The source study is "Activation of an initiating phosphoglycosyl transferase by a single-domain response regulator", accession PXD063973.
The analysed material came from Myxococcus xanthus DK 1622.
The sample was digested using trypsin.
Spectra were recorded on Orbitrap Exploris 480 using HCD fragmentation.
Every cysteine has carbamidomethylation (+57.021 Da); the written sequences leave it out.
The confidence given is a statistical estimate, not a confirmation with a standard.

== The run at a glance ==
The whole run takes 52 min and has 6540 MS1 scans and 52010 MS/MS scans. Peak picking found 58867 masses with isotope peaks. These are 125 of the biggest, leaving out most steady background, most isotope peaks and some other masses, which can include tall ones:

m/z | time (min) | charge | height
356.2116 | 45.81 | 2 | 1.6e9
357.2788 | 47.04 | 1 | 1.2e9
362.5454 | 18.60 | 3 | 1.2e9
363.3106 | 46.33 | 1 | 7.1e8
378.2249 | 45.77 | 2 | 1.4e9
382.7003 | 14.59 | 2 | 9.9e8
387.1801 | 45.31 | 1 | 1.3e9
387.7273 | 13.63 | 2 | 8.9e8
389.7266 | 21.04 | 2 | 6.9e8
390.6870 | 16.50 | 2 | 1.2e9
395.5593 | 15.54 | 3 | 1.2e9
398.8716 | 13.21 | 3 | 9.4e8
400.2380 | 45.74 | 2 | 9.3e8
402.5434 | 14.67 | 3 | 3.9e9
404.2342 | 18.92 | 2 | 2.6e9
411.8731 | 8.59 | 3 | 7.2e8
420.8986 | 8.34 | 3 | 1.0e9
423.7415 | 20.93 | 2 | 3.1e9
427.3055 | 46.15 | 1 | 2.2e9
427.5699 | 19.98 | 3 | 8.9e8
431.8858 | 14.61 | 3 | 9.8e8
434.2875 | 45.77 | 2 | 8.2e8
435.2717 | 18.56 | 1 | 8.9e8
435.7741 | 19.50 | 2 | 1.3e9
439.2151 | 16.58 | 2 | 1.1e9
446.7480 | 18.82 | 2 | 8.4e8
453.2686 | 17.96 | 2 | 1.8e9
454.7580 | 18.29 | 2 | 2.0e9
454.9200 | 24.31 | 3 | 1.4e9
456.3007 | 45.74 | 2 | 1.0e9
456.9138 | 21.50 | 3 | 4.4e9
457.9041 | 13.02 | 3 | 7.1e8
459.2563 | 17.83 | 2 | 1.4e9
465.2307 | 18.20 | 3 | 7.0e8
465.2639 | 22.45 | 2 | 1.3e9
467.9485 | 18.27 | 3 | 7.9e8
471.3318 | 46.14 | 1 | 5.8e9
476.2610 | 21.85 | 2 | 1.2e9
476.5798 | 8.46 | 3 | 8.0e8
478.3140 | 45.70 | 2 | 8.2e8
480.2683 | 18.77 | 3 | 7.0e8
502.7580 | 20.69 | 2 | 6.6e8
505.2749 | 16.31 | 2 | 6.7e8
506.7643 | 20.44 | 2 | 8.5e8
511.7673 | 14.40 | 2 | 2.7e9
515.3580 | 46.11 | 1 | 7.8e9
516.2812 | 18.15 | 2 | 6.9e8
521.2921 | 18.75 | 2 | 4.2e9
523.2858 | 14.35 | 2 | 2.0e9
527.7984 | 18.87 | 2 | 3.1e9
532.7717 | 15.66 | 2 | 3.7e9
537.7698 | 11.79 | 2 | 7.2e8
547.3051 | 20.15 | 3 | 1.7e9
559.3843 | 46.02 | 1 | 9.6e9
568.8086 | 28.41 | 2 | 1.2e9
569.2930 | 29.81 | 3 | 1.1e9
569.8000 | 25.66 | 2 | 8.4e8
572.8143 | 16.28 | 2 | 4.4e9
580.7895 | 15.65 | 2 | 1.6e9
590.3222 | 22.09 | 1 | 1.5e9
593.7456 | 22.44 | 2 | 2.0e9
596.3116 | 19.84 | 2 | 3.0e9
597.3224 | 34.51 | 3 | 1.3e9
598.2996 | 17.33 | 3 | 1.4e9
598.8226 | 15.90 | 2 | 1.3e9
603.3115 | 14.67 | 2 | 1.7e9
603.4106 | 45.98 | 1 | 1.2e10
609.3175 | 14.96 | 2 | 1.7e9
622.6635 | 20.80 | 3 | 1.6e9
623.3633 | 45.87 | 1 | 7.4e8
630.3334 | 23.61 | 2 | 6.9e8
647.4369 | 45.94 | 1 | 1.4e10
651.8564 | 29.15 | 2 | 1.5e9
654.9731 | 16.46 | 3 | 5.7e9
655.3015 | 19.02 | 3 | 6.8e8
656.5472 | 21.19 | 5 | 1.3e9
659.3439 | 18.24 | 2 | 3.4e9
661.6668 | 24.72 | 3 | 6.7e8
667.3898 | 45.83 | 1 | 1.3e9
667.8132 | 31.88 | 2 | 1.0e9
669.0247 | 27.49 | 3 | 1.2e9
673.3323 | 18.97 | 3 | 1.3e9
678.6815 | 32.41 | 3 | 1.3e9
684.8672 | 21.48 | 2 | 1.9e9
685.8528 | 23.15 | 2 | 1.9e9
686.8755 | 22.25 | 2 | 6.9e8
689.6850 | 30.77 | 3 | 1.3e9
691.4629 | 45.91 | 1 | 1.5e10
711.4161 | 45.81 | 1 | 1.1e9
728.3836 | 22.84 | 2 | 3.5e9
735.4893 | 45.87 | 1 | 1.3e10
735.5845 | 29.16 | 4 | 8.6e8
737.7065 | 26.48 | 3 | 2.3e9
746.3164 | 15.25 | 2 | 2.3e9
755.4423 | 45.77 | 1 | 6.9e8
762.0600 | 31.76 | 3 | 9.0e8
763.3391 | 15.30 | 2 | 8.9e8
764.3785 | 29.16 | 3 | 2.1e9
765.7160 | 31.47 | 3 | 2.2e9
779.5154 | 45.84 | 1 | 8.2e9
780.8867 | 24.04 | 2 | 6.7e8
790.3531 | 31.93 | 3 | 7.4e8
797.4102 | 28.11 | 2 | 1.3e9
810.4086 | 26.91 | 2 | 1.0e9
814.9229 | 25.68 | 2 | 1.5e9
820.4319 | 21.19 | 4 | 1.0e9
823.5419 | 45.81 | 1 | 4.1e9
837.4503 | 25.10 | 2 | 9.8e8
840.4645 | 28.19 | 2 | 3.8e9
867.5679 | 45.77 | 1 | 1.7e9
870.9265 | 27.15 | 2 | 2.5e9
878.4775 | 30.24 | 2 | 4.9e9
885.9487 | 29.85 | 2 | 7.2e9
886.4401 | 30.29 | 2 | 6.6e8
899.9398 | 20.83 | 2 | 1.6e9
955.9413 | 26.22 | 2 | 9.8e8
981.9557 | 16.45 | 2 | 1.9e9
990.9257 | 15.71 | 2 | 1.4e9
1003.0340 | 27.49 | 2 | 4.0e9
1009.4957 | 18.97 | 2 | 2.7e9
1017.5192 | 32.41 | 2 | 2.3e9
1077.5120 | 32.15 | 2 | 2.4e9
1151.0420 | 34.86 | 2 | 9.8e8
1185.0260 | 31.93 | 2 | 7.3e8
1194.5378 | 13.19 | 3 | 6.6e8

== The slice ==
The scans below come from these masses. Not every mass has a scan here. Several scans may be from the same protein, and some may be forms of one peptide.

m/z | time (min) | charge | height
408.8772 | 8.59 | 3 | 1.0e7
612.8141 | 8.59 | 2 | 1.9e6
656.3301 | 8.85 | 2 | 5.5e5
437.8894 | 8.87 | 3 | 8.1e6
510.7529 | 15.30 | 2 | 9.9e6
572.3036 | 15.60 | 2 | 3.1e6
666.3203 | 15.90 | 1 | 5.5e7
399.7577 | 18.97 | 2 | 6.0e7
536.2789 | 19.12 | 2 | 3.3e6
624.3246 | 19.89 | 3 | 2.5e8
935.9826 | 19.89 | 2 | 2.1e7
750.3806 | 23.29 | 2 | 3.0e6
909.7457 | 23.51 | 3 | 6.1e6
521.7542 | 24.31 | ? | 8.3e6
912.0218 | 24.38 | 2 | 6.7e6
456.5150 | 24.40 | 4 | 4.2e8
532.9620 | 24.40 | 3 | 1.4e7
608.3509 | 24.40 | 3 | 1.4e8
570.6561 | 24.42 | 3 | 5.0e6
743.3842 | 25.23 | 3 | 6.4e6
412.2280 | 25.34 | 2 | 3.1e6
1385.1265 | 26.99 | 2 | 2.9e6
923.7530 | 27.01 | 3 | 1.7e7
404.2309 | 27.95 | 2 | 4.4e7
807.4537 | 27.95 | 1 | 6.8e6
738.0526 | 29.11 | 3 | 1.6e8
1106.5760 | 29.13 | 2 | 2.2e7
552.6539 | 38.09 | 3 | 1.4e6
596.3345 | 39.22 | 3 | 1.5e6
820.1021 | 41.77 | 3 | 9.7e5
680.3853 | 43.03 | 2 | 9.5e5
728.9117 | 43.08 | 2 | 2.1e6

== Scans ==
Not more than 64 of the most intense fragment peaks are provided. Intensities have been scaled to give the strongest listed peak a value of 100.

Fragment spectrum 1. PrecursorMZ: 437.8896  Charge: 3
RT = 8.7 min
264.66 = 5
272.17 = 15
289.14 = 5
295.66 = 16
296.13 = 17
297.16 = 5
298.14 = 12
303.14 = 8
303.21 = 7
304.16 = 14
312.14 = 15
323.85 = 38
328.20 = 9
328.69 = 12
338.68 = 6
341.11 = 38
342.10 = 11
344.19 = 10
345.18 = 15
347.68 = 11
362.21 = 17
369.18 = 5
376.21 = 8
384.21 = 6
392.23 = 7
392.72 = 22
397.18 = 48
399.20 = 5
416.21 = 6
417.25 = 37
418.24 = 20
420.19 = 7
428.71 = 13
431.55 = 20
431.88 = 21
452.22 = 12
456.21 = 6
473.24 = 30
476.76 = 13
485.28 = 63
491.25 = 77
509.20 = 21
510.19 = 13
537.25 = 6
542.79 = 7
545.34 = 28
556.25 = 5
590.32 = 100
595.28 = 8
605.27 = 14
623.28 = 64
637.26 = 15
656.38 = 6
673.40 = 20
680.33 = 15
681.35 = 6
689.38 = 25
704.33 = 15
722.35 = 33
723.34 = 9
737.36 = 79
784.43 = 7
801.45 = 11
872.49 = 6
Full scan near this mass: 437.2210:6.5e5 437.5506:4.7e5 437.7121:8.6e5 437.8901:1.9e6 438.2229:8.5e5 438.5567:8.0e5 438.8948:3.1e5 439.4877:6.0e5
Interpretation: SAHTPEVVEQSK
Probability: 0.99
Ions assigned: y(5) 590.32, y(4) 491.25, b(6) 623.28, b(4) 397.18, b(7) 722.35, y(4)-H2O 473.24, y(6) 689.38, precursor-H2O+++ 431.88, y(3) 362.21, b(3) 296.13, y(5)++ 295.66, b(7)-H2O 704.33, b(6)++ 312.14, y(3)-NH3 345.18, b(6)-H2O 605.27, y(3)-H2O 344.19, a(6) 595.28, b(6)-H2O++ 303.14

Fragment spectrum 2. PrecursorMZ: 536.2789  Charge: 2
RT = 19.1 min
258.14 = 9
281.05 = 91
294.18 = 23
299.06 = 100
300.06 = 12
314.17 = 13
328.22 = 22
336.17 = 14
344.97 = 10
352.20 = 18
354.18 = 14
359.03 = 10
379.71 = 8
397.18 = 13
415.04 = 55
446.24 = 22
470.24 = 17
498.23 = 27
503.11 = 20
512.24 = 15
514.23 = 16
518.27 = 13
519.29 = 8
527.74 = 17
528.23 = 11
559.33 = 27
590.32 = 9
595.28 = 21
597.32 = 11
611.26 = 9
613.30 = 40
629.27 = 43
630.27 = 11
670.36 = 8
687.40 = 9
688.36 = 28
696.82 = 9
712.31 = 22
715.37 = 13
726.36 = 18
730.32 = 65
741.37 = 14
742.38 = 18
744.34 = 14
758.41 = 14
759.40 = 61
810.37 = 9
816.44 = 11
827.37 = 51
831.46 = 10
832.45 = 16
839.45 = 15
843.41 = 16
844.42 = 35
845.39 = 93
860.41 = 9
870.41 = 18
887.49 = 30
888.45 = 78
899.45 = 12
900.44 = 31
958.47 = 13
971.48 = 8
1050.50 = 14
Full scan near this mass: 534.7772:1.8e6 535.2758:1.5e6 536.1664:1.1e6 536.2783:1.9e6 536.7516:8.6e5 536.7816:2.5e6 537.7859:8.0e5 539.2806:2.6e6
Interpretation: LITMTSAHTP
Probability: 0.99
Ions assigned: y(8) 845.39, y(8)-H2O 827.37, y(6) 613.30, b(3) 328.22, y(6)-H2O 595.28, y(5) 512.24, y(3)-H2O 336.17, y(7) 744.34, y(3) 354.18, y(9) 958.47

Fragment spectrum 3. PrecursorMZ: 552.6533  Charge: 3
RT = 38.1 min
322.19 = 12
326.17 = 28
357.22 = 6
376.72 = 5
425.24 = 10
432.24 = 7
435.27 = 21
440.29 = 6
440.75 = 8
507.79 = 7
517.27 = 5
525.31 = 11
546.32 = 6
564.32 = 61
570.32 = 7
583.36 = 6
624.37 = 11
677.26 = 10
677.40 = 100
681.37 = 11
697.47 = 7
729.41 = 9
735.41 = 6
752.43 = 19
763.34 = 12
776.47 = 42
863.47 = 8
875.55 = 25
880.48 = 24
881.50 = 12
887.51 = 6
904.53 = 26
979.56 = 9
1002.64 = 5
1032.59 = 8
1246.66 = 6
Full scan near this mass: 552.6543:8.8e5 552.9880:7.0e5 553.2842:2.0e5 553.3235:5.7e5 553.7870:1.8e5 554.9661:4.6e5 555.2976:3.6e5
Interpretation: AKPLDVQQVLELFR
Probability: 0.99
Ions assigned: y(5) 677.40, y(4) 564.32, y(6) 776.47, int PLD 326.17, y(7) 904.53, b(8) 880.48, y(3) 435.27, b(7) 752.43, y(2) 322.19, b(5) 525.31, b(6) 624.37, int PLDV 425.24, b(9) 979.56, b(8)-NH3 863.47, b(8)++ 440.75, y(8) 1032.59, y(8)-H2O++ 507.79, b(8)-NH3++ 432.24, b(7)-NH3 735.41, y(10) 1246.66, y(7)-NH3 887.51, b(7)++ 376.72

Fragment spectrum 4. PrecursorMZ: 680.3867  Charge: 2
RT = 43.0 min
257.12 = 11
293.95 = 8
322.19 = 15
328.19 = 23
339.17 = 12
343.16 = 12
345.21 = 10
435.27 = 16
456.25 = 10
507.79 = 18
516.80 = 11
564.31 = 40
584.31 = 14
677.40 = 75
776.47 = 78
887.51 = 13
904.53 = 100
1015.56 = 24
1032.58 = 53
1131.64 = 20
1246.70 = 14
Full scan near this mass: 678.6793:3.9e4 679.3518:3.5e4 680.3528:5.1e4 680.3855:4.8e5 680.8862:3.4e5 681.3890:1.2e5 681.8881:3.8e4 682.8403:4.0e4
Against scan 3, the neutral mass is about 296.18 Da lighter. Shared peaks include that scan's y(2), y(3), y(4), y(5), y(6), y(7) and y(8). Moved by the same mass: scan 3's b(6) to 328.19 (b(3) here), b(7) to 456.25 (b(4) here), b(8) to 584.31 (b(5) here).
Interpretation: LDVQQVLELFR
Probability: 0.99
Ions assigned: y(7) 904.53, y(6) 776.47, y(5) 677.40, y(8) 1032.58, y(4) 564.31, y(8)-NH3 1015.56, b(3) 328.19, y(9) 1131.64, y(8)-H2O++ 507.79, y(3) 435.27, y(2) 322.19, y(10) 1246.70, b(5) 584.31, y(7)-NH3 887.51, int DVQ 343.16, y(8)++ 516.80, int QQ 257.12, b(4) 456.25

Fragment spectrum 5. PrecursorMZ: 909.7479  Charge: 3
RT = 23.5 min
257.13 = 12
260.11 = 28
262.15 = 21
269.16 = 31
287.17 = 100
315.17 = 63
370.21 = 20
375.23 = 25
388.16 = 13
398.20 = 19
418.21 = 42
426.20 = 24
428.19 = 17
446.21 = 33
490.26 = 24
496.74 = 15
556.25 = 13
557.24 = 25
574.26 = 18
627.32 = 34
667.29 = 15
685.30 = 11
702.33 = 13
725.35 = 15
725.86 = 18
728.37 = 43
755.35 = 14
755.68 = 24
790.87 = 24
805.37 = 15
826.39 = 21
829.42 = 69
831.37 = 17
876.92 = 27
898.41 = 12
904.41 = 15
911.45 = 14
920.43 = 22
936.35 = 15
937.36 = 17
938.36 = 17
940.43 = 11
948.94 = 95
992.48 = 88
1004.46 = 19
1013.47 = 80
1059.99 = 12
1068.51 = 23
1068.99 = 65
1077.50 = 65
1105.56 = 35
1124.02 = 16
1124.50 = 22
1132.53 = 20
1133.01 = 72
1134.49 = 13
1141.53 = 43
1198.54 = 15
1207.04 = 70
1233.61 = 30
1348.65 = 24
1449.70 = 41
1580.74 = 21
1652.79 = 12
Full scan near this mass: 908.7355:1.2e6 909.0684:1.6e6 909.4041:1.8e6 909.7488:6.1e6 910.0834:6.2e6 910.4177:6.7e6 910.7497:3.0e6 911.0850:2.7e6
Interpretation: GSGIMQQEGSTAMTDQLYTTHDISR
Probability: 0.99
Ions assigned: a(4) 287.17, y(17)++ 948.94, y(8) 992.48, y(18)++ 1013.47, y(20)-NH3++ 1133.01, y(21)++ 1207.04, y(7) 829.42, y(19)-NH3++ 1068.99, y(19)++ 1077.50, b(4) 315.17, y(6) 728.37, y(20)++ 1141.53, a(5) 418.21, y(12) 1449.70, y(9) 1105.56, y(5) 627.32, b(5) 446.21, y(10) 1233.61, int MQ 260.11, y(15)++ 876.92, b(6)-NH3 557.24, y(3) 375.23, y(11) 1348.65, y(13)++ 790.87, y(4) 490.26, y(16)++ 920.43, y(14)++ 826.39, y(13) 1580.74, y(2) 262.15, y(18)-H2O++ 1004.46, y(12)++ 13C 725.86, b(6) 574.26, b(8) 831.37, b(5)-H2O 428.19, y(12)++ 725.35, y(8)++ 496.74, b(7) 702.33, b(6)-H2O 556.25, int MQQ 388.16, int QQ 257.13, y(17)-NH3++ 940.43, b(7)-NH3 685.30

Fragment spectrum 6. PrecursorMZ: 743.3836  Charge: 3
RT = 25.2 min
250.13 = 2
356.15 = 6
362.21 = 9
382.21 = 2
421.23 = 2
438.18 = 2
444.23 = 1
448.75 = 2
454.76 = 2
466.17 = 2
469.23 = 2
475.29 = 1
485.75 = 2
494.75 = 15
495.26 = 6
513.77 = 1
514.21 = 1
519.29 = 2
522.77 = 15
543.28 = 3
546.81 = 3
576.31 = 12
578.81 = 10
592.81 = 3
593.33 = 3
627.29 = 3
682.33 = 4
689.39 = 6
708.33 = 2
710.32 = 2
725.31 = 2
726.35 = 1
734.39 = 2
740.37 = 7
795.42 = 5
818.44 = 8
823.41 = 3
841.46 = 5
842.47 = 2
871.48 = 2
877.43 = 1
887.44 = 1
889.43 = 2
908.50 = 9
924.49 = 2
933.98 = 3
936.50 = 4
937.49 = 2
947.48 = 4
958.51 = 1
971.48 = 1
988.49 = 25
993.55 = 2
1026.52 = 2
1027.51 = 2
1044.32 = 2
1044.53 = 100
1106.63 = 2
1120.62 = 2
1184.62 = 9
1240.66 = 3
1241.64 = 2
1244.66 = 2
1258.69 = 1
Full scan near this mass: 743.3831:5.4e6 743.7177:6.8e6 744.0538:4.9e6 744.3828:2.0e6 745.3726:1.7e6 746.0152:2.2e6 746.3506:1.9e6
Interpretation: TFLITHQM(+15.99)PVPEELGSGTVR
Probability: 0.99
Ions assigned: y(10) 1044.53, b(8) 988.49, y(10)++ 522.77, b(8)++ 494.75, y(6) 576.31, b(10) 1184.62, b(3) 362.21, y(8) 818.44, int PEE 356.15, y(7) 689.39, b(7) 841.46, y(9) 947.48, y(12) 1240.66, b(10)++ 592.81, b(9)++ 543.28, y(17)++ 933.98, y(5) 519.29, b(8)-H2O++ 485.75, b(19)++ 1027.51, y(10)-H2O 1026.52, b(7)++ 421.23, b(10)-CH4SO 1120.62, b(8)-CH4SO 924.49, b(4) 475.29, y(10)-H2O++ 513.77, int THQM(+15.99) 514.21, y(16)++ 877.43

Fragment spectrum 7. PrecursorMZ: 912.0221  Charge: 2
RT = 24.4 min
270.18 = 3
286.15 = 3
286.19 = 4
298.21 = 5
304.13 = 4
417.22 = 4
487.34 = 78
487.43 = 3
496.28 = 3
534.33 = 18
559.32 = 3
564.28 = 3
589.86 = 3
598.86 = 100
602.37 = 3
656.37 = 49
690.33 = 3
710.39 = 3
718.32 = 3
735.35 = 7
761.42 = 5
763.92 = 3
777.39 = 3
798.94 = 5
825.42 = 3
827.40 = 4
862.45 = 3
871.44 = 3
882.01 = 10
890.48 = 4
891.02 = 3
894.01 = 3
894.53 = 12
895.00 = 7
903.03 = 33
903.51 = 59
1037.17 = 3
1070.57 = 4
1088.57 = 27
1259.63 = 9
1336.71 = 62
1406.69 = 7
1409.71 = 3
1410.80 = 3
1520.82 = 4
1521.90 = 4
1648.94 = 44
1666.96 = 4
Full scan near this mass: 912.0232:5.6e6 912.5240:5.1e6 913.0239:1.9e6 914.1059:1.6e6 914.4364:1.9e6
Interpretation: LLAVDDERPVLDAIKR
Probability: 0.99
Ions assigned: y(10)++ 598.86, y(4) 487.34, b(12) 1336.71, precursor-NH3++ 903.51, y(11)++ 656.37, b(15) 1648.94, precursor-H2O++ 903.03, y(9)++ 534.33, y(14)++ 798.94, b(3) 298.21, y(2)-NH3 286.19, int PVLDA 496.28, y(5) 602.37, y(10)-H2O++ 589.86, int ER 286.15

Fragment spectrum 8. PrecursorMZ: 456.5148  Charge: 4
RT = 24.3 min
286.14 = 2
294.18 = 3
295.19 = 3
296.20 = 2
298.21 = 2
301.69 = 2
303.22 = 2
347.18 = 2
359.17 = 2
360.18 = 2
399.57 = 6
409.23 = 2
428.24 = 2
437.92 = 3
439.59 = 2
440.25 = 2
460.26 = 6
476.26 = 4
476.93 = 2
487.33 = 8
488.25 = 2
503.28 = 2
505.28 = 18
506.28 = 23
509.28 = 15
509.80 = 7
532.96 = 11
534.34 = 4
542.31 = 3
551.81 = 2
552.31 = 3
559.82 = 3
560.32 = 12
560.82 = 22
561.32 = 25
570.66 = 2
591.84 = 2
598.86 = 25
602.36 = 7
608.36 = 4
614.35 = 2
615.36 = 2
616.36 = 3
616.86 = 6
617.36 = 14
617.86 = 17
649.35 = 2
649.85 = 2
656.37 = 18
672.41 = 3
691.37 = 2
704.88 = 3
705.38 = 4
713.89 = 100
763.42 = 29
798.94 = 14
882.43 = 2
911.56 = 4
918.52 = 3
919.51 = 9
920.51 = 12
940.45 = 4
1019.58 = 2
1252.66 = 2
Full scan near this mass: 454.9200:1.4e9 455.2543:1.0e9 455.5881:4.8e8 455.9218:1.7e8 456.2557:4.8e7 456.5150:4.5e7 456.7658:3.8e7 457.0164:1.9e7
Same neutral mass as scan 7, at another charge and at about the same time. The peaks in common include that scan's b(3), y(4), y(5), y(9)++, y(10)++, y(11)++ and y(14)++.
Interpretation: LLAVDDERPVLDAIKR
Probability: 0.99
Ions assigned: y(12)++ 713.89, y(13)++ 763.42, y(10)++ 598.86, b(9)++ 505.28, y(11)++ 656.37, y(13)+++ 509.28, y(14)++ 798.94, y(14)+++ 532.96, y(4) 487.33, y(5) 602.36, y(10)+++ 399.57, precursor+++ 608.36, y(9)++ 534.34, y(8) 911.56, y(12)-NH3++ 705.38, y(12)+++ 476.26, y(12)-H2O++ 704.88, y(11)+++ 437.92, b(3) 298.21, int AVD 286.14, y(5)++ 301.69, y(2) 303.22, y(15)++++ 428.24, y(15)+++ 570.66

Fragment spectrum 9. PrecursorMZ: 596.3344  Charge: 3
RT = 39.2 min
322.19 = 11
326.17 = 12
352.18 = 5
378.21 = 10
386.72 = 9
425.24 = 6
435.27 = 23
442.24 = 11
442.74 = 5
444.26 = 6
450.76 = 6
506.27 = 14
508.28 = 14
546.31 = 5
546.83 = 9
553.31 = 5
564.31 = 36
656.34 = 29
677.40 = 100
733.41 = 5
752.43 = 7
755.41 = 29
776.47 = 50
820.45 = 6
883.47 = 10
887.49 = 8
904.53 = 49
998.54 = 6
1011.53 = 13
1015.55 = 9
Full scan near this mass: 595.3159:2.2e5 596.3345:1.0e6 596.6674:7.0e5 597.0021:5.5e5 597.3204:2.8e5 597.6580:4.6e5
Relative to scan 3, the neutral mass is about 131.04 Da heavier. Shared peaks include that scan's y(2), y(3), y(4), y(5), y(6) and y(7). Moved by the same mass, divided by the ion's charge: that scan's b(5) to 656.34 (b(6) here), b(6) to 755.41 (b(7) here), b(7) to 883.47 (b(8) here), b(7)++ to 442.24 (b(8)++ here), b(8) to 1011.53 (b(9) here).
Interpretation: MAKPLDVQQVLELFR
Probability: 0.99
Ions assigned: y(5) 677.40, y(6) 776.47, y(7) 904.53, y(4) 564.31, b(6) 656.34, b(7) 755.41, y(3) 435.27, b(9)++ 506.27, y(8)-NH3++ 508.28, b(9) 1011.53, int PLD 326.17, b(8)++ 442.24, y(2) 322.19, b(8) 883.47, b(7)++ 378.21, y(8)-NH3 1015.55, y(7)-NH3 887.49, int PLDV 425.24, y(4)-H2O 546.31, b(13)++ 733.41

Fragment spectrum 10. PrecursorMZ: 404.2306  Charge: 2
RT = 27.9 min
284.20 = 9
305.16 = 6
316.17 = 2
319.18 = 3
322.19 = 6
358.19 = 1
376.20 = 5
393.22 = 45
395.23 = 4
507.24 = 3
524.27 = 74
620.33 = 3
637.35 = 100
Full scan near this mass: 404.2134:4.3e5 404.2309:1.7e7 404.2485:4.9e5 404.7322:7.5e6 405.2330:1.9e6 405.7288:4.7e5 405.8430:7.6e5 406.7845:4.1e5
Interpretation: GILMAFR
Probability: 0.99
Ions assigned: y(5) 637.35, y(4) 524.27, y(3) 393.22, b(3) 284.20, y(2) 322.19, y(2)-NH3 305.16, y(3)-NH3 376.20, precursor-H2O++ 395.23, y(4)-NH3 507.24, y(5)++ 319.18, y(5)-NH3 620.33, int LMA 316.17

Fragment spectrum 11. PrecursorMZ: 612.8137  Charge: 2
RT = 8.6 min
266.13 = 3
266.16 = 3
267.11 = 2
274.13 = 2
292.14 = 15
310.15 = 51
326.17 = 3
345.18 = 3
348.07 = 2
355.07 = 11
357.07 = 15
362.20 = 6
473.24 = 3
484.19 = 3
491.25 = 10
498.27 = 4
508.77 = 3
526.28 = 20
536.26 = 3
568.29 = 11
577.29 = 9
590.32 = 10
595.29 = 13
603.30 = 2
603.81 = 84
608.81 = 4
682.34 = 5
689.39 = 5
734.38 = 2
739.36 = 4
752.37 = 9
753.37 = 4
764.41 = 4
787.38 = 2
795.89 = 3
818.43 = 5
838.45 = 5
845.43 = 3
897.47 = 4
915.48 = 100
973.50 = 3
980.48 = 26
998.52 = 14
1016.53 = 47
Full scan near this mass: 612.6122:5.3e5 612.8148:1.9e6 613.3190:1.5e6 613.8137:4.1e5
Compared with scan 1, this peptide measures about 87.03 Da lighter. Recurring here: scan 1's y(3), y(4), y(5) and y(6). Moved by the same mass: scan 1's b(4) to 310.15 (b(3) here).
Interpretation: AHTPEVVEQSK
Probability: 0.99
Ions assigned: y(8) 915.48, precursor-H2O++ 603.81, b(3) 310.15, y(9) 1016.53, b(3)-H2O 292.14, y(9)-H2O 998.52, y(10)-H2O++ 568.29, y(4) 491.25, y(5) 590.32, y(10)++ 577.29, y(3) 362.20, int PEVVEQ 682.34, y(7) 818.43, y(6) 689.39, y(8)-H2O 897.47, y(3)-NH3 345.18, b(8)-H2O 845.43, int PEV 326.17, y(9)++ 508.77, b(7) 734.38

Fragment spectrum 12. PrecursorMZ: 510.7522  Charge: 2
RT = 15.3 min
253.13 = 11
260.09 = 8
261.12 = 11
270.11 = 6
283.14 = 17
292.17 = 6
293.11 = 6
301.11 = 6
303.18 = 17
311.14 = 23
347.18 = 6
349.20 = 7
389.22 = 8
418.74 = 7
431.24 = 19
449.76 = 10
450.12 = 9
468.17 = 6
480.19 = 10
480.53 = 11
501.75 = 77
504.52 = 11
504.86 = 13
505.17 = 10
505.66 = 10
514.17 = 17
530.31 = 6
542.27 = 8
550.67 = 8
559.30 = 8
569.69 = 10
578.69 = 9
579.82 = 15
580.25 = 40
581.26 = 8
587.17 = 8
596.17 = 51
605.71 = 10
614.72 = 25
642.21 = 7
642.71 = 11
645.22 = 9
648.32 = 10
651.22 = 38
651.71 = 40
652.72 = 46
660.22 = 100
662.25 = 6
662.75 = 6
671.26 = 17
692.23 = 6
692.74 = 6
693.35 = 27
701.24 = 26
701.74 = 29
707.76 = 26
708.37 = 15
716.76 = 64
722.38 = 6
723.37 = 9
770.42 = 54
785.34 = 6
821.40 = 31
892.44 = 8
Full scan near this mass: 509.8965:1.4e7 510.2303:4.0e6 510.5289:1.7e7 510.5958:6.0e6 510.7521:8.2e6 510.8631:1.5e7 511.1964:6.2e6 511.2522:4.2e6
Interpretation: QAGALACMAK
Probability: 0.98
Ions assigned: precursor-H2O++ 501.75, y(5) 580.25, y(8) 821.40, y(6) 693.35, b(4)-NH3 311.14, y(9) 892.44, y(3) 349.20, y(6)++ 347.18, b(8)-H2O 785.34

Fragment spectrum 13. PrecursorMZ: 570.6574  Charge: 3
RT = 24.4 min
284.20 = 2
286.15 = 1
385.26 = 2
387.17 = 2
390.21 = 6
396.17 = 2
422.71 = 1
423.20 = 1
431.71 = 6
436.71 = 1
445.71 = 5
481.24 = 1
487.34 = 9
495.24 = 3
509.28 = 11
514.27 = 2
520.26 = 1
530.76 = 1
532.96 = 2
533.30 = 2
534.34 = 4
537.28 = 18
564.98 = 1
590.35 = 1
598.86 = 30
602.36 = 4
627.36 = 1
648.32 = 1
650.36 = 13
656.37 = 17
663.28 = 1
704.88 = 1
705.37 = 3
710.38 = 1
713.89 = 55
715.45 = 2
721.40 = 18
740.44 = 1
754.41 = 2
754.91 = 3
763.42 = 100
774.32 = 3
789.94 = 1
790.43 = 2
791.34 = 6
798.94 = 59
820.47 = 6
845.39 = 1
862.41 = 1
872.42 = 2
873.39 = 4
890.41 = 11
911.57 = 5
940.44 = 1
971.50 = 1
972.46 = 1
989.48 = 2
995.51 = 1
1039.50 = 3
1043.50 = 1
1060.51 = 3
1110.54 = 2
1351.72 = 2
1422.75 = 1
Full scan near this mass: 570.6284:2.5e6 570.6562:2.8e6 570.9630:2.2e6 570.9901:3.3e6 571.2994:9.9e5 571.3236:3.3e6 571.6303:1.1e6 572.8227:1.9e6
Relative to scan 7, this peptide measures about 113.08 Da lighter. The peaks in common include scan 7's y(4), y(5), y(9)++, y(10)++, y(11)++ and y(14)++.
Interpretation: LAVDDERPVLDAIKR
Probability: 0.99
Ions assigned: y(13)++ 763.42, y(14)++ 798.94, y(12)++ 713.89, y(10)++ 598.86, y(11)++ 656.37, y(13)+++ 509.28, y(4) 487.34, y(8) 911.57, y(9)++ 534.34, y(5) 602.36, y(13)-NH3++ 754.91, y(12)-NH3++ 705.37, b(3) 284.20, y(13)-H2O++ 754.41, y(6) 715.45, y(14)-NH3++ 790.43, y(14)+++ 532.96, y(14)-H2O++ 789.94, y(12)-H2O++ 704.88, y(10)-NH3++ 590.35, int ER 286.15, b(9) 995.51, precursor-NH3+++ 564.98

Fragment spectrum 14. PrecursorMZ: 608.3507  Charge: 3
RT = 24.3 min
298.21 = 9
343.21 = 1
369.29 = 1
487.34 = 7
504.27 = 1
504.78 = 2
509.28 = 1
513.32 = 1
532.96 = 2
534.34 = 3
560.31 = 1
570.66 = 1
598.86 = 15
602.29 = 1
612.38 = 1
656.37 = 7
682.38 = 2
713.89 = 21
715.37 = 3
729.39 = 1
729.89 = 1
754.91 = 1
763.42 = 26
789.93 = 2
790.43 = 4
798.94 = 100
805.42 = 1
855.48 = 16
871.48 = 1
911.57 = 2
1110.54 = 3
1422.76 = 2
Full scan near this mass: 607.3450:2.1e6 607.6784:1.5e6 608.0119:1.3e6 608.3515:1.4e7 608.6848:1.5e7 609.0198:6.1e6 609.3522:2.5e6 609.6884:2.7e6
The same neutral mass as scan 8, at another charge and at about the same time. Shared peaks include that scan's y(10)++, y(11)++, y(12)++, y(13)++, y(13)+++, y(14)++, y(14)+++ and y(15)+++.
Interpretation: LLAVDDERPVLDAIKR
Probability: 0.99
Ions assigned: y(14)++ 798.94, y(13)++ 763.42, y(12)++ 713.89, y(15)++ 855.48, y(10)++ 598.86, b(3) 298.21, y(11)++ 656.37, y(4) 487.34, y(14)-NH3++ 790.43, y(9)++ 534.34, y(8) 911.57, y(14)+++ 532.96, y(14)-H2O++ 789.93, y(13)-NH3++ 754.91, y(13)+++ 509.28, y(15)+++ 570.66

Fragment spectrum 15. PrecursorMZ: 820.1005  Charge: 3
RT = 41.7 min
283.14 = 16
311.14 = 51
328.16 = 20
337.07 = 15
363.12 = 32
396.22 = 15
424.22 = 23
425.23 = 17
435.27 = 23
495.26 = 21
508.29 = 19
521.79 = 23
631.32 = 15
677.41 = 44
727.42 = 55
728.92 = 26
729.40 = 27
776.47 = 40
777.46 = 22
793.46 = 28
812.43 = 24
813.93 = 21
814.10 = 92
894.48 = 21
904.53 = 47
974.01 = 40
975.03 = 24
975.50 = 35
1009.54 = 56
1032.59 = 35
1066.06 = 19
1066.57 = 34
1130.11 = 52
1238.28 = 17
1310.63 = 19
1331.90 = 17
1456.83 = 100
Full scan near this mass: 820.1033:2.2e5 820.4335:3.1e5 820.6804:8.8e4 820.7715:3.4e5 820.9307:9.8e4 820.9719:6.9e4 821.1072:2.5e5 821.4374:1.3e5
Relative to scan 9, this peptide measures about 671.30 Da heavier. Recurring here: that scan's y(3), y(5), y(6) and y(7).
Interpretation: QAGALACMAKPLDVQQVLELFR
Probability: 0.90
Ions assigned: y(12) 1456.83, precursor-H2O+++ 814.10, y(17)++ 1009.54, y(20)++ 1130.11, b(4)-NH3 311.14, y(7) 904.53, y(5) 677.41, y(6) 776.47, y(16)++ 974.01, y(8) 1032.59, y(18)++ 13C 1066.57, int ACM 363.12, y(12)++ 728.92, y(3) 435.27, b(5)-NH3 424.22, b(6)-NH3 495.26, b(4) 328.16, b(13)-NH3 1310.63, y(18)++ 1066.06, y(8)-NH3++ 508.29

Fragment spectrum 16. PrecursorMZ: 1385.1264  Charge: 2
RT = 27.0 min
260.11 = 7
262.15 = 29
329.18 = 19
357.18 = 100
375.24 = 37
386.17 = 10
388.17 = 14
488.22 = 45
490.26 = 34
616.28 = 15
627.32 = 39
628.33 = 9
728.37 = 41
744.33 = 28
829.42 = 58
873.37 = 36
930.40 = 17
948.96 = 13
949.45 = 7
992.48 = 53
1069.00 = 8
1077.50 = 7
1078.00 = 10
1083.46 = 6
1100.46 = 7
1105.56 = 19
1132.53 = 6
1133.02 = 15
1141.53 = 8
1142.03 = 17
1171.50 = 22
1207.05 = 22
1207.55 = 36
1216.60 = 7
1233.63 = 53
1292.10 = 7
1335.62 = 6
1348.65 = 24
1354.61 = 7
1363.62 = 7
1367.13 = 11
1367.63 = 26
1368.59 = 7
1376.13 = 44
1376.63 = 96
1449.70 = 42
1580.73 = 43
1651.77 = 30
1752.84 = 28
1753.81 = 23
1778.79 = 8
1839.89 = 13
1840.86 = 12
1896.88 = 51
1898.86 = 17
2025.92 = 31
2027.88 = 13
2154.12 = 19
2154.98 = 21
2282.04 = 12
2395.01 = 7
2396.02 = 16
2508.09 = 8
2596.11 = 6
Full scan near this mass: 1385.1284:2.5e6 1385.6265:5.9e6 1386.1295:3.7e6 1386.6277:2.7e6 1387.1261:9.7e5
Relative to scan 5, this peptide measures about 42.02 Da heavier. Recurring here: that scan's y(9), y(10), y(11), y(12), y(13), y(19)++, y(20)++ and y(21)++. Shifted by that mass: scan 5's b(4) to 357.18, b(5) to 488.22, b(6) to 616.28, b(7) to 744.33, b(8) to 873.37.
Interpretation: (+42.01)-GSGIMQQEGSTAMTDQLYTTHDISR
Probability: 0.99
Ions assigned: b(4) 357.18, precursor-NH3++ 1376.63, y(7) 829.42, y(10) 1233.63, y(8) 992.48, y(17) 1896.88, b(5) 488.22, precursor-H2O++ 1376.13, y(13) 1580.73, y(12) 1449.70, y(6) 728.37, y(5) 627.32, y(3) 375.24, b(8) 873.37, y(21)++ 13C 1207.55, y(4) 490.26, y(18) 2025.92, y(14) 1651.77, y(2) 262.15, b(7) 744.33, y(15) 1752.84, y(11) 1348.65, y(21)++ 1207.05, b(12)-H2O 1171.50, a(4) 329.18, y(9) 1105.56, y(20)++ 13C 1142.03, b(9) 930.40, y(21)-NH3 2396.02, b(6) 616.28, y(20)-NH3++ 1133.02, int MQQ 388.17, y(20) 2282.04, y(19)++ 13C 1078.00, int QQE 386.17, y(20)++ 1141.53, y(19)-NH3++ 1069.00, b(23) 2508.09, b(22) 2395.01, y(23)++ 1292.10, y(10)-NH3 1216.60, int MQ 260.11, y(19)++ 1077.50, b(11)-H2O 1100.46, y(24)++ 1335.62, y(20)-H2O++ 1132.53

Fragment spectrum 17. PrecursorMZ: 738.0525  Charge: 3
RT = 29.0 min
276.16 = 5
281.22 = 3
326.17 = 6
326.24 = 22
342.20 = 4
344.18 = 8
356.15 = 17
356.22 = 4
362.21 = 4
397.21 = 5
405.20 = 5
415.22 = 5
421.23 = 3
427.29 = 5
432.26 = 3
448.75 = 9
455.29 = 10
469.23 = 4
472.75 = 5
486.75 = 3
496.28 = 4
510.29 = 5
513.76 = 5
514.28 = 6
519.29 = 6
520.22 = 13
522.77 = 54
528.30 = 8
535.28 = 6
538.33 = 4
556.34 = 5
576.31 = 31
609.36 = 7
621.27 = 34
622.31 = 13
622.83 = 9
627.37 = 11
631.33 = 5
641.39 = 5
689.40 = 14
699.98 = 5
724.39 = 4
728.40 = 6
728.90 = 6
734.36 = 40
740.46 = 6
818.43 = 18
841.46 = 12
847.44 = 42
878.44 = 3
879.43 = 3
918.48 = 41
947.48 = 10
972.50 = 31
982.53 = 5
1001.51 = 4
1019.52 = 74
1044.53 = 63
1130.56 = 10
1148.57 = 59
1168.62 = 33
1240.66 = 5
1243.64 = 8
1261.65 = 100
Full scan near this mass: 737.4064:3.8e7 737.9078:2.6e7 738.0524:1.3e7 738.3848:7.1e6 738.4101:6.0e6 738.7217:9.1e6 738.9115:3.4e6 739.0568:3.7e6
Relative to scan 6, the neutral mass is about 15.99 Da lighter. The peaks in common include that scan's y(5), y(6), y(7), y(8), y(9), y(10), y(10)++ and y(12). Shifted by that mass, divided by the ion's charge: scan 6's b(8) to 972.50, b(8)++ to 486.75, b(9)++ to 535.28, b(10) to 1168.62, b(19)++ to 1019.52.
Interpretation: TFLITHQMPVPEELGSGTVR
Probability: 0.99
Ions assigned: b(19)++ 1019.52, y(10) 1044.53, y(10)++ 522.77, b(15)++ 847.44, b(10) 1168.62, y(6) 576.31, b(8) 972.50, y(8) 818.43, int PEE 356.15, y(7) 689.40, b(7) 841.46, y(9) 947.48, y(5) 519.29, b(9)++ 535.28, int VPE 326.17, y(12) 1240.66, y(10)-H2O++ 513.76, y(18)++ 982.53, int PEEL 469.23, b(3) 362.21, y(4) 432.26, b(7)++ 421.23, b(8)++ 486.75
Probable second peptide in the scan: VILETALLTDEEK (2+), giving y(2) 276.16, b(3) 326.24, y(3) 405.20, b(4) 455.29, y(4) 520.22, b(5) 556.34, y(5) 621.27, b(6) 627.37, y(6) 734.36, b(7) 740.46, y(8) 918.48, y(10) 1148.57, y(11) 1261.65

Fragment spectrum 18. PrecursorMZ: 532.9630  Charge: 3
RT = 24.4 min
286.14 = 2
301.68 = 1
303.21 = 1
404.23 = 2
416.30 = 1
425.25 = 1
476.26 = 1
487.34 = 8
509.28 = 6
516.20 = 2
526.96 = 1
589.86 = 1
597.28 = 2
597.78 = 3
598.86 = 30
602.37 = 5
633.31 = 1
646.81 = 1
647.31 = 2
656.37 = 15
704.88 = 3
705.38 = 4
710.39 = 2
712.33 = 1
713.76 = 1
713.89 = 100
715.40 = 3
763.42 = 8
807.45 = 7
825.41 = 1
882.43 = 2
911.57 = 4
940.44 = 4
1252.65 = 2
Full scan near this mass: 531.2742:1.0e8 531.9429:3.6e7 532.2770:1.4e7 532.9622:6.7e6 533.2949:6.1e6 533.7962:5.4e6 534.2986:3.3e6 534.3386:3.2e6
Relative to scan 13, the neutral mass is about 113.08 Da lighter. The two peak together, so the shorter may have broken off the longer in the ion source. Shared peaks include that scan's y(4), y(5), y(8), y(10)++, y(11)++, y(12)++, y(13)++ and y(13)+++. Moved by the same mass: scan 13's b(9) to 882.43 (b(8) here).
Interpretation: AVDDERPVLDAIKR
Probability: 0.99
Ions assigned: y(12)++ 713.89, y(10)++ 598.86, y(11)++ 656.37, y(13)++ 763.42, y(4) 487.34, y(13)+++ 509.28, y(5) 602.37, y(12)-NH3++ 705.38, y(8) 911.57, y(12)-H2O++ 704.88, b(3) 286.14, b(8) 882.43, int DDER 516.20, y(2) 303.21, y(3) 416.30, y(10)-H2O++ 589.86, y(12)+++ 476.26, y(5)++ 301.68, precursor-H2O+++ 526.96

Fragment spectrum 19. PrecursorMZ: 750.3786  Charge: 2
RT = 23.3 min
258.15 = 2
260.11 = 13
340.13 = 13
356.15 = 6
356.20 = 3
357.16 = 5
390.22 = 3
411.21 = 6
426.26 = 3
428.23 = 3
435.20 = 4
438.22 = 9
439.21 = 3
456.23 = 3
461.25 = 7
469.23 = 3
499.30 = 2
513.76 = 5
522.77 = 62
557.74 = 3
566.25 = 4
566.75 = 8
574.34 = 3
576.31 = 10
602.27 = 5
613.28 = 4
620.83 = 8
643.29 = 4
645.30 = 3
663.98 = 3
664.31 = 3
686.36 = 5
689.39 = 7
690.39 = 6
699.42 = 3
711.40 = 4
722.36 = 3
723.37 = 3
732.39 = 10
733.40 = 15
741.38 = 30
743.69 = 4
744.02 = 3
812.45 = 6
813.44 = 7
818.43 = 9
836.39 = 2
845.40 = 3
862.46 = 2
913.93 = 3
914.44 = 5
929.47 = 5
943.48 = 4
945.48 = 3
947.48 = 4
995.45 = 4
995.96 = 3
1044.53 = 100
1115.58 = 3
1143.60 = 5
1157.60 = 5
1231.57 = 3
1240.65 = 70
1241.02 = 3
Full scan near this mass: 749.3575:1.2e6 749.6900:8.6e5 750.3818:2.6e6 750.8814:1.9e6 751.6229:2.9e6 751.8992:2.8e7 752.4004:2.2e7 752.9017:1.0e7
Compared with scan 17, this peptide measures about 712.39 Da lighter. Shared peaks include scan 17's y(6), y(7), y(8), y(9), y(10), y(10)++ and y(12). Shifted by that mass: that scan's b(8) to 260.11 (b(2) here), b(10) to 456.23 (b(4) here).
Interpretation: QMPVPEELGSGTVR
Probability: 0.99
Ions assigned: y(10) 1044.53, y(12) 1240.65, y(10)++ 522.77, precursor-H2O++ 741.38, b(2) 260.11, b(3)-NH3 340.13, y(6) 576.31, b(4)-H2O 438.22, y(8) 818.43, y(12)++ 620.83, y(7) 689.39, int PEE 356.15, b(3) 357.16, y(10)-H2O++ 513.76, y(11) 1143.60, y(9)-H2O 929.47, y(9) 947.48, int PEELGS 613.28, b(4) 456.23, a(4) 428.23, b(6)-H2O 664.31, b(4)-NH3 439.21, int LGS 258.15

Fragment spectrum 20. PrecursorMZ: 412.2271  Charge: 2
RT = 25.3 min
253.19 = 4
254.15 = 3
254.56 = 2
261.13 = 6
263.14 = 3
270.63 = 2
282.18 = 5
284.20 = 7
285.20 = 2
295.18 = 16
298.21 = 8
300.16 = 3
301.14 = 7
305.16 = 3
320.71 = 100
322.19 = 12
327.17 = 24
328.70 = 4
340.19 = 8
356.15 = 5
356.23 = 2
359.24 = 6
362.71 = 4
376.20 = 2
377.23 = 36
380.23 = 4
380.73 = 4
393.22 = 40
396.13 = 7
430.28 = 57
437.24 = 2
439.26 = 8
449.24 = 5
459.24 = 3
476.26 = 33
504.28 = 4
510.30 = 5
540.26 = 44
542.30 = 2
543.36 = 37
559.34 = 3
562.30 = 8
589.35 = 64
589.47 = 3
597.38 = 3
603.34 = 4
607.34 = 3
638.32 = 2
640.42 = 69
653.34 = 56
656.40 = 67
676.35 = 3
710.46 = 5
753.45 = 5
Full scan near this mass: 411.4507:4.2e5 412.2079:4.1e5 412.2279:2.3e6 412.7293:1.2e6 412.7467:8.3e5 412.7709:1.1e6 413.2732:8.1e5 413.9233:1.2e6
Relative to scan 10, this peptide measures about 15.99 Da heavier. The peaks in common include that scan's b(3), y(2) and y(3). Moved by the same mass, divided by the ion's charge: scan 10's y(4) to 540.26, y(5) to 653.34, y(5)++ to 327.17.
Interpretation: GILM(+15.99)AFR
Probability: 0.95
Ions assigned: y(5)-CH4SO 589.35, y(5) 653.34, y(4) 540.26, y(3) 393.22, y(4)-CH4SO 476.26, y(5)++ 327.17, y(5)-CH4SO++ 295.18, y(2) 322.19, b(3) 284.20, precursor-CH4SO++ 380.23, y(2)-NH3 305.16, y(3)-NH3 376.20, y(4)++ 270.63

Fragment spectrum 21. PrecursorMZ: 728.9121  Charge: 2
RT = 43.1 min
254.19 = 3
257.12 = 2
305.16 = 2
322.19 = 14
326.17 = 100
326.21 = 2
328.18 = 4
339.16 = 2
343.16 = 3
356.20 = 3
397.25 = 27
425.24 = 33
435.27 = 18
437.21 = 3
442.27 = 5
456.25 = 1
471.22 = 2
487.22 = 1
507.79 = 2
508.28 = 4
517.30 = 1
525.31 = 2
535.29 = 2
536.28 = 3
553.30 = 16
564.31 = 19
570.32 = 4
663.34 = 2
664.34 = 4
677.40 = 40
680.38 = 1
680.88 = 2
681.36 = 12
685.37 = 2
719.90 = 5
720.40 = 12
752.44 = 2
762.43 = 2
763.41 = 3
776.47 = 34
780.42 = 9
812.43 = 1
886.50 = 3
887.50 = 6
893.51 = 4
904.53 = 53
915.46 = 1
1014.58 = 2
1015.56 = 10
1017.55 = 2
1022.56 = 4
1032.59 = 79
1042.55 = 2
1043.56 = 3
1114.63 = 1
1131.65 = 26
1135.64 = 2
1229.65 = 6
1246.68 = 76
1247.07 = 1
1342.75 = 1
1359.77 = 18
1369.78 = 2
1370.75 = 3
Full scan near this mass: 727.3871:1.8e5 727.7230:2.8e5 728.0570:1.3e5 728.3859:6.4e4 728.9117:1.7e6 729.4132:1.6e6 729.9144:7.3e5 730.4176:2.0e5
Compared with scan 4, the neutral mass is about 97.05 Da heavier. The peaks in common include scan 4's y(3), y(4), y(5), y(6), y(7), y(8), y(9) and y(10). Shifted by that mass: scan 4's b(3) to 425.24 (b(4) here), b(4) to 553.30 (b(5) here), b(5) to 681.36 (b(6) here).
Interpretation: PLDVQQVLELFR
Probability: 0.99
Ions assigned: b(3) 326.17, y(8) 1032.59, y(10) 1246.68, y(7) 904.53, y(5) 677.40, y(6) 776.47, b(4) 425.24, a(4) 397.25, y(9) 1131.65, y(4) 564.31, y(11) 1359.77, y(3) 435.27, b(5) 553.30, y(2) 322.19, b(6) 681.36, precursor-NH3++ 720.40, y(8)-NH3 1015.56, b(7) 780.42, y(10)-NH3 1229.65, y(7)-NH3 887.50, precursor-H2O++ 719.90, b(8) 893.51, y(8)-NH3++ 508.28, b(9) 1022.56, int VQQ 356.20, int DVQ 343.16, b(7)-NH3 763.41, b(5)-H2O 535.29, int QQ 257.12, y(8)-H2O 1014.58, int DVQQ 471.22, y(11)++ 13C 680.88, y(8)-H2O++ 507.79, y(2)-NH3 305.16, b(10) 1135.64, b(6)-H2O 663.34, y(11)-NH3 1342.75, int LDVQ 456.25, y(11)++ 680.38, y(9)-NH3 1114.63

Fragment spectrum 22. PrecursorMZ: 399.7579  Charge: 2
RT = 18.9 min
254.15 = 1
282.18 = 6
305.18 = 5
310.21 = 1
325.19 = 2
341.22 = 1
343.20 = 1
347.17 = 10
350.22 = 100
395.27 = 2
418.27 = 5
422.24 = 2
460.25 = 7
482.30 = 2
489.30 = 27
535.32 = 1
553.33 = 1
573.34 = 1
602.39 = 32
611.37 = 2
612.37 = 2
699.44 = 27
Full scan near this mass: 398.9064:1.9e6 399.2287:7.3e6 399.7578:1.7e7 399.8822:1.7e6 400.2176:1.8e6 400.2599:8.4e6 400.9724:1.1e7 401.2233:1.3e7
Interpretation: VPLALSAK
Probability: 0.99
Ions assigned: y(7)++ 350.22, y(6) 602.39, y(5) 489.30, y(7) 699.44, int PLA 282.18, y(4) 418.27, y(3) 305.18, int PLALS 482.30, int PLAL 395.27, y(7)-H2O++ 341.22, b(3) 310.21, int PLALSA 553.33, int ALSA 343.20

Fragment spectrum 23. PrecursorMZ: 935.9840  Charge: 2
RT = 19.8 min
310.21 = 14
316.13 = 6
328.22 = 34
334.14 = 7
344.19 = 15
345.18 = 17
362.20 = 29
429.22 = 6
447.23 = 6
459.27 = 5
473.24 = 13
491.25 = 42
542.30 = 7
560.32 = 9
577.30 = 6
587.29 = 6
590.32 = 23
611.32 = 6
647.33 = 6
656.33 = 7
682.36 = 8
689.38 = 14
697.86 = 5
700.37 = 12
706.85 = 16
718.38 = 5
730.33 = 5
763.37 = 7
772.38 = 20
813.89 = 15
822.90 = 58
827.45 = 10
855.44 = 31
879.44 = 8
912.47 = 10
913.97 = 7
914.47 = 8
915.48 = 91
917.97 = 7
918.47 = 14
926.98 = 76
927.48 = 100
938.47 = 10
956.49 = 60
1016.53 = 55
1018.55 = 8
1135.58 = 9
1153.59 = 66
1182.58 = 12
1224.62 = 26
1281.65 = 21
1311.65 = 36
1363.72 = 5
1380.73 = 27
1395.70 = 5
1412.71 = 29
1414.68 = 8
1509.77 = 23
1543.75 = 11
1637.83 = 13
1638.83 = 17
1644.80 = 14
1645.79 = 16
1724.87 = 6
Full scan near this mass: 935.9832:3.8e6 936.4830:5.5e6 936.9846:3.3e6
Compared with scan 1, the neutral mass is about 559.31 Da heavier. Recurring here: that scan's y(3), y(4), y(5) and y(6). Shifted by that mass: scan 1's b(3) to 855.44 (b(8) here), b(4) to 956.49 (b(9) here), b(6) to 1182.58 (b(11) here), b(7) to 1281.65 (b(12) here).
Interpretation: LITMTSAHTPEVVEQSK
Probability: 0.99
Ions assigned: precursor-NH3++ 927.48, y(8) 915.48, precursor-H2O++ 926.98, y(10) 1153.59, b(9) 956.49, y(15)++ 822.90, y(9) 1016.53, y(4) 491.25, y(12) 1311.65, b(3) 328.22, b(8) 855.44, y(13) 1412.71, y(3) 362.20, b(13) 1380.73, y(11) 1224.62, y(5) 590.32, b(14) 1509.77, b(12) 1281.65, y(14)++ 772.38, b(15) 13C 1638.83, y(3)-NH3 345.18, y(13)++ 706.85, y(3)-H2O 344.19, y(15)-H2O++ 813.89, y(15) 1644.80, y(6) 689.38, b(3)-H2O 310.21, b(15) 1637.83, y(4)-H2O 473.24, b(11) 1182.58, b(7)-H2O 700.37, y(14) 1543.75, b(9)-H2O 938.47, a(8) 827.45, b(5) 560.32, y(10)-H2O 1135.58, y(16)++ 879.44, y(14)-H2O++ 763.37, int TMT 334.14, y(12)++ 656.33, b(5)-H2O 542.30, b(16) 1724.87, int ITMT 447.23, y(10)++ 577.30, int TMT-H2O 316.13, y(12)-H2O++ 647.33, b(7) 718.38, y(13)-H2O++ 697.86, b(4) 459.27

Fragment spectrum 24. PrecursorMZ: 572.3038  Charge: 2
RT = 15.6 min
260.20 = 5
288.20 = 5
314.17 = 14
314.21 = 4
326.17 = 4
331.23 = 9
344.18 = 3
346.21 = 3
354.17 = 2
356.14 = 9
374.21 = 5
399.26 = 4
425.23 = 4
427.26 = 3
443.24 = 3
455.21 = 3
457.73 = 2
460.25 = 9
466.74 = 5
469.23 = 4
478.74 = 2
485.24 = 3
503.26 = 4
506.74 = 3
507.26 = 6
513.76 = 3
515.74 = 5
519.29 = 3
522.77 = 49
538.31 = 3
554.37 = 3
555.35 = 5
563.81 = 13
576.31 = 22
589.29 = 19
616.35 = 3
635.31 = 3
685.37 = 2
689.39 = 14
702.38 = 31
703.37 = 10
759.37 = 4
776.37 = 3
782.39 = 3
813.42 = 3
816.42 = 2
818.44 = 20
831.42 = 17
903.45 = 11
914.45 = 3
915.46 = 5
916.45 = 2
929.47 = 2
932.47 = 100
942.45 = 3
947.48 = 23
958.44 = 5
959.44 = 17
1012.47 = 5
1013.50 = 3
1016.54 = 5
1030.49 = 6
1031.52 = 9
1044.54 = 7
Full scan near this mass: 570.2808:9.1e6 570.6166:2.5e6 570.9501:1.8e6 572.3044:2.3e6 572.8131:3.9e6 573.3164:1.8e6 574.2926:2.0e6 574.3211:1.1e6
Compared with scan 19, this peptide measures about 356.15 Da lighter. Recurring here: scan 19's y(6), y(7), y(8), y(9) and y(10)++.
Interpretation: VPEELGSGTVR
Probability: 0.99
Ions assigned: y(10)++ 522.77, y(9) 947.48, y(6) 576.31, y(8) 818.44, y(7) 689.39, int PEE 356.14, int PEEL 469.23, b(3) 326.17, y(5) 519.29, y(10)-H2O++ 513.76, b(4) 455.21, y(9)-H2O 929.47

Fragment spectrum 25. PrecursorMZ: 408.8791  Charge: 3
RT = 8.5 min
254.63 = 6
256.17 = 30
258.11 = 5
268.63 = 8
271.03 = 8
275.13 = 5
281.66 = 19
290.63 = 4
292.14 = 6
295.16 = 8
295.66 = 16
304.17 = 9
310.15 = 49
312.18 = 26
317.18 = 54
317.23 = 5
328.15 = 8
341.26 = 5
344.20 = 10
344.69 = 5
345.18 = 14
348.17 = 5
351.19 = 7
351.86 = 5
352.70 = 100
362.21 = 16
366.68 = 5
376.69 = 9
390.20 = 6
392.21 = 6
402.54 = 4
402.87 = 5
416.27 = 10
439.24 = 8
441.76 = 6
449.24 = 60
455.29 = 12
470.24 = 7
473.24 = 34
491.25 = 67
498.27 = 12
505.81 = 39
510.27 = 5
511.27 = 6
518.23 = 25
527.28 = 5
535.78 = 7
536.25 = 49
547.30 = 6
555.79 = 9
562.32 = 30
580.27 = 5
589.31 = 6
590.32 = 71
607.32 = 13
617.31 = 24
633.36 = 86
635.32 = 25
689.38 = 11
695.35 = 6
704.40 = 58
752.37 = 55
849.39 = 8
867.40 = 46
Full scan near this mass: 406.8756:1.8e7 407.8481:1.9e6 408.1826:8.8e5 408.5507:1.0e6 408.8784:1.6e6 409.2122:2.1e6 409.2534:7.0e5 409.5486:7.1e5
Same neutral mass as scan 11, at another charge and at about the same time. The peaks in common include that scan's b(3), y(3), y(4), y(5) and y(6).
Interpretation: AHTPEVVEQSK
Probability: 0.99
Ions assigned: y(5) 590.32, y(4) 491.25, y(8)-H2O++ 449.24, b(3) 310.15, b(5) 536.25, y(4)-H2O 473.24, b(6) 635.32, b(5)-H2O 518.23, b(6)-H2O 617.31, y(5)++ 295.66, y(3) 362.21, y(3)-NH3 345.18, a(6) 607.32, y(6) 689.38, y(3)-H2O 344.20, b(5)++ 268.63, int TPE 328.15, b(3)-H2O 292.14

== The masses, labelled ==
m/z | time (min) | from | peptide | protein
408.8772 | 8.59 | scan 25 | AHTPEVVEQSK | Response regulator (A0A4Y6AXJ5)
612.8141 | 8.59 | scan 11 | AHTPEVVEQSK | Response regulator (A0A4Y6AXJ5)
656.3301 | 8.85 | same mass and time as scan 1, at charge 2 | SAHTPEVVEQSK | Response regulator (A0A4Y6AXJ5)
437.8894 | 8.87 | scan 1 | SAHTPEVVEQSK | Response regulator (A0A4Y6AXJ5)
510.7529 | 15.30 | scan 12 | QAGALACMAK | Response regulator (A0A4Y6AXJ5)
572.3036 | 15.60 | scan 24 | VPEELGSGTVR | Response regulator (A0A4Y6AXJ5)
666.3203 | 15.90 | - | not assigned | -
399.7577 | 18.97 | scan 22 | VPLALSAK | Response regulator (A0A4Y6AXJ5)
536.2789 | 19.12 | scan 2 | LITMTSAHTP | Response regulator (A0A4Y6AXJ5)
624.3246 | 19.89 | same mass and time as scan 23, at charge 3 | LITMTSAHTPEVVEQSK | Response regulator (A0A4Y6AXJ5)
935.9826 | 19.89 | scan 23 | LITMTSAHTPEVVEQSK | Response regulator (A0A4Y6AXJ5)
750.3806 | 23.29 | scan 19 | QMPVPEELGSGTVR | Response regulator (A0A4Y6AXJ5)
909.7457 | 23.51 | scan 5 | GSGIMQQEGSTAMTDQLYTTHDISR | Response regulator (A0A4Y6AXJ5)
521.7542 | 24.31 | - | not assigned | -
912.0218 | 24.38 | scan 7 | LLAVDDERPVLDAIKR | Response regulator (A0A4Y6AXJ5)
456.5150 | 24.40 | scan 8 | LLAVDDERPVLDAIKR | Response regulator (A0A4Y6AXJ5)
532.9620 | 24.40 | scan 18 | AVDDERPVLDAIKR | Response regulator (A0A4Y6AXJ5)
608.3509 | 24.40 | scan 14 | LLAVDDERPVLDAIKR | Response regulator (A0A4Y6AXJ5)
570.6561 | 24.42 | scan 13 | LAVDDERPVLDAIKR | Response regulator (A0A4Y6AXJ5)
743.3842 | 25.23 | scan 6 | TFLITHQM(+15.99)PVPEELGSGTVR | Response regulator (A0A4Y6AXJ5)
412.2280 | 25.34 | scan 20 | GILM(+15.99)AFR | Response regulator (A0A4Y6AXJ5)
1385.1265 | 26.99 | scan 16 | (+42.01)-GSGIMQQEGSTAMTDQLYTTHDISR | Response regulator (A0A4Y6AXJ5)
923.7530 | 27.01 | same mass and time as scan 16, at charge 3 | (+42.01)-GSGIMQQEGSTAMTDQLYTTHDISR | Response regulator (A0A4Y6AXJ5)
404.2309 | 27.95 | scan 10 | GILMAFR | Response regulator (A0A4Y6AXJ5)
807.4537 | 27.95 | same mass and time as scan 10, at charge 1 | GILMAFR | Response regulator (A0A4Y6AXJ5)
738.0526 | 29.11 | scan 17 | TFLITHQMPVPEELGSGTVR | Response regulator (A0A4Y6AXJ5)
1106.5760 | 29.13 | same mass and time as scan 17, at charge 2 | TFLITHQMPVPEELGSGTVR | Response regulator (A0A4Y6AXJ5)
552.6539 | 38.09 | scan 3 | AKPLDVQQVLELFR | Response regulator (A0A4Y6AXJ5)
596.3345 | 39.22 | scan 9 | MAKPLDVQQVLELFR | Response regulator (A0A4Y6AXJ5)
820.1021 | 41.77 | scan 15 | QAGALACMAKPLDVQQVLELFR | Response regulator (A0A4Y6AXJ5)
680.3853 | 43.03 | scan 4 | LDVQQVLELFR | Response regulator (A0A4Y6AXJ5)
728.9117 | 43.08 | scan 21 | PLDVQQVLELFR | Response regulator (A0A4Y6AXJ5)

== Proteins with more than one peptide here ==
- Scans 1, 2, 3, 4, 5, 6, 7, 8, 9, 10, 11, 12, 13, 14, 15, 16, 17, 18, 19, 20, 21, 22, 23, 24 and 25: 19 peptides of Response regulator (BHS09_05610, A0A4Y6AXJ5). These scans cover residues 2-26, 42-48, 63-98 and 159-205 of its 206 residues.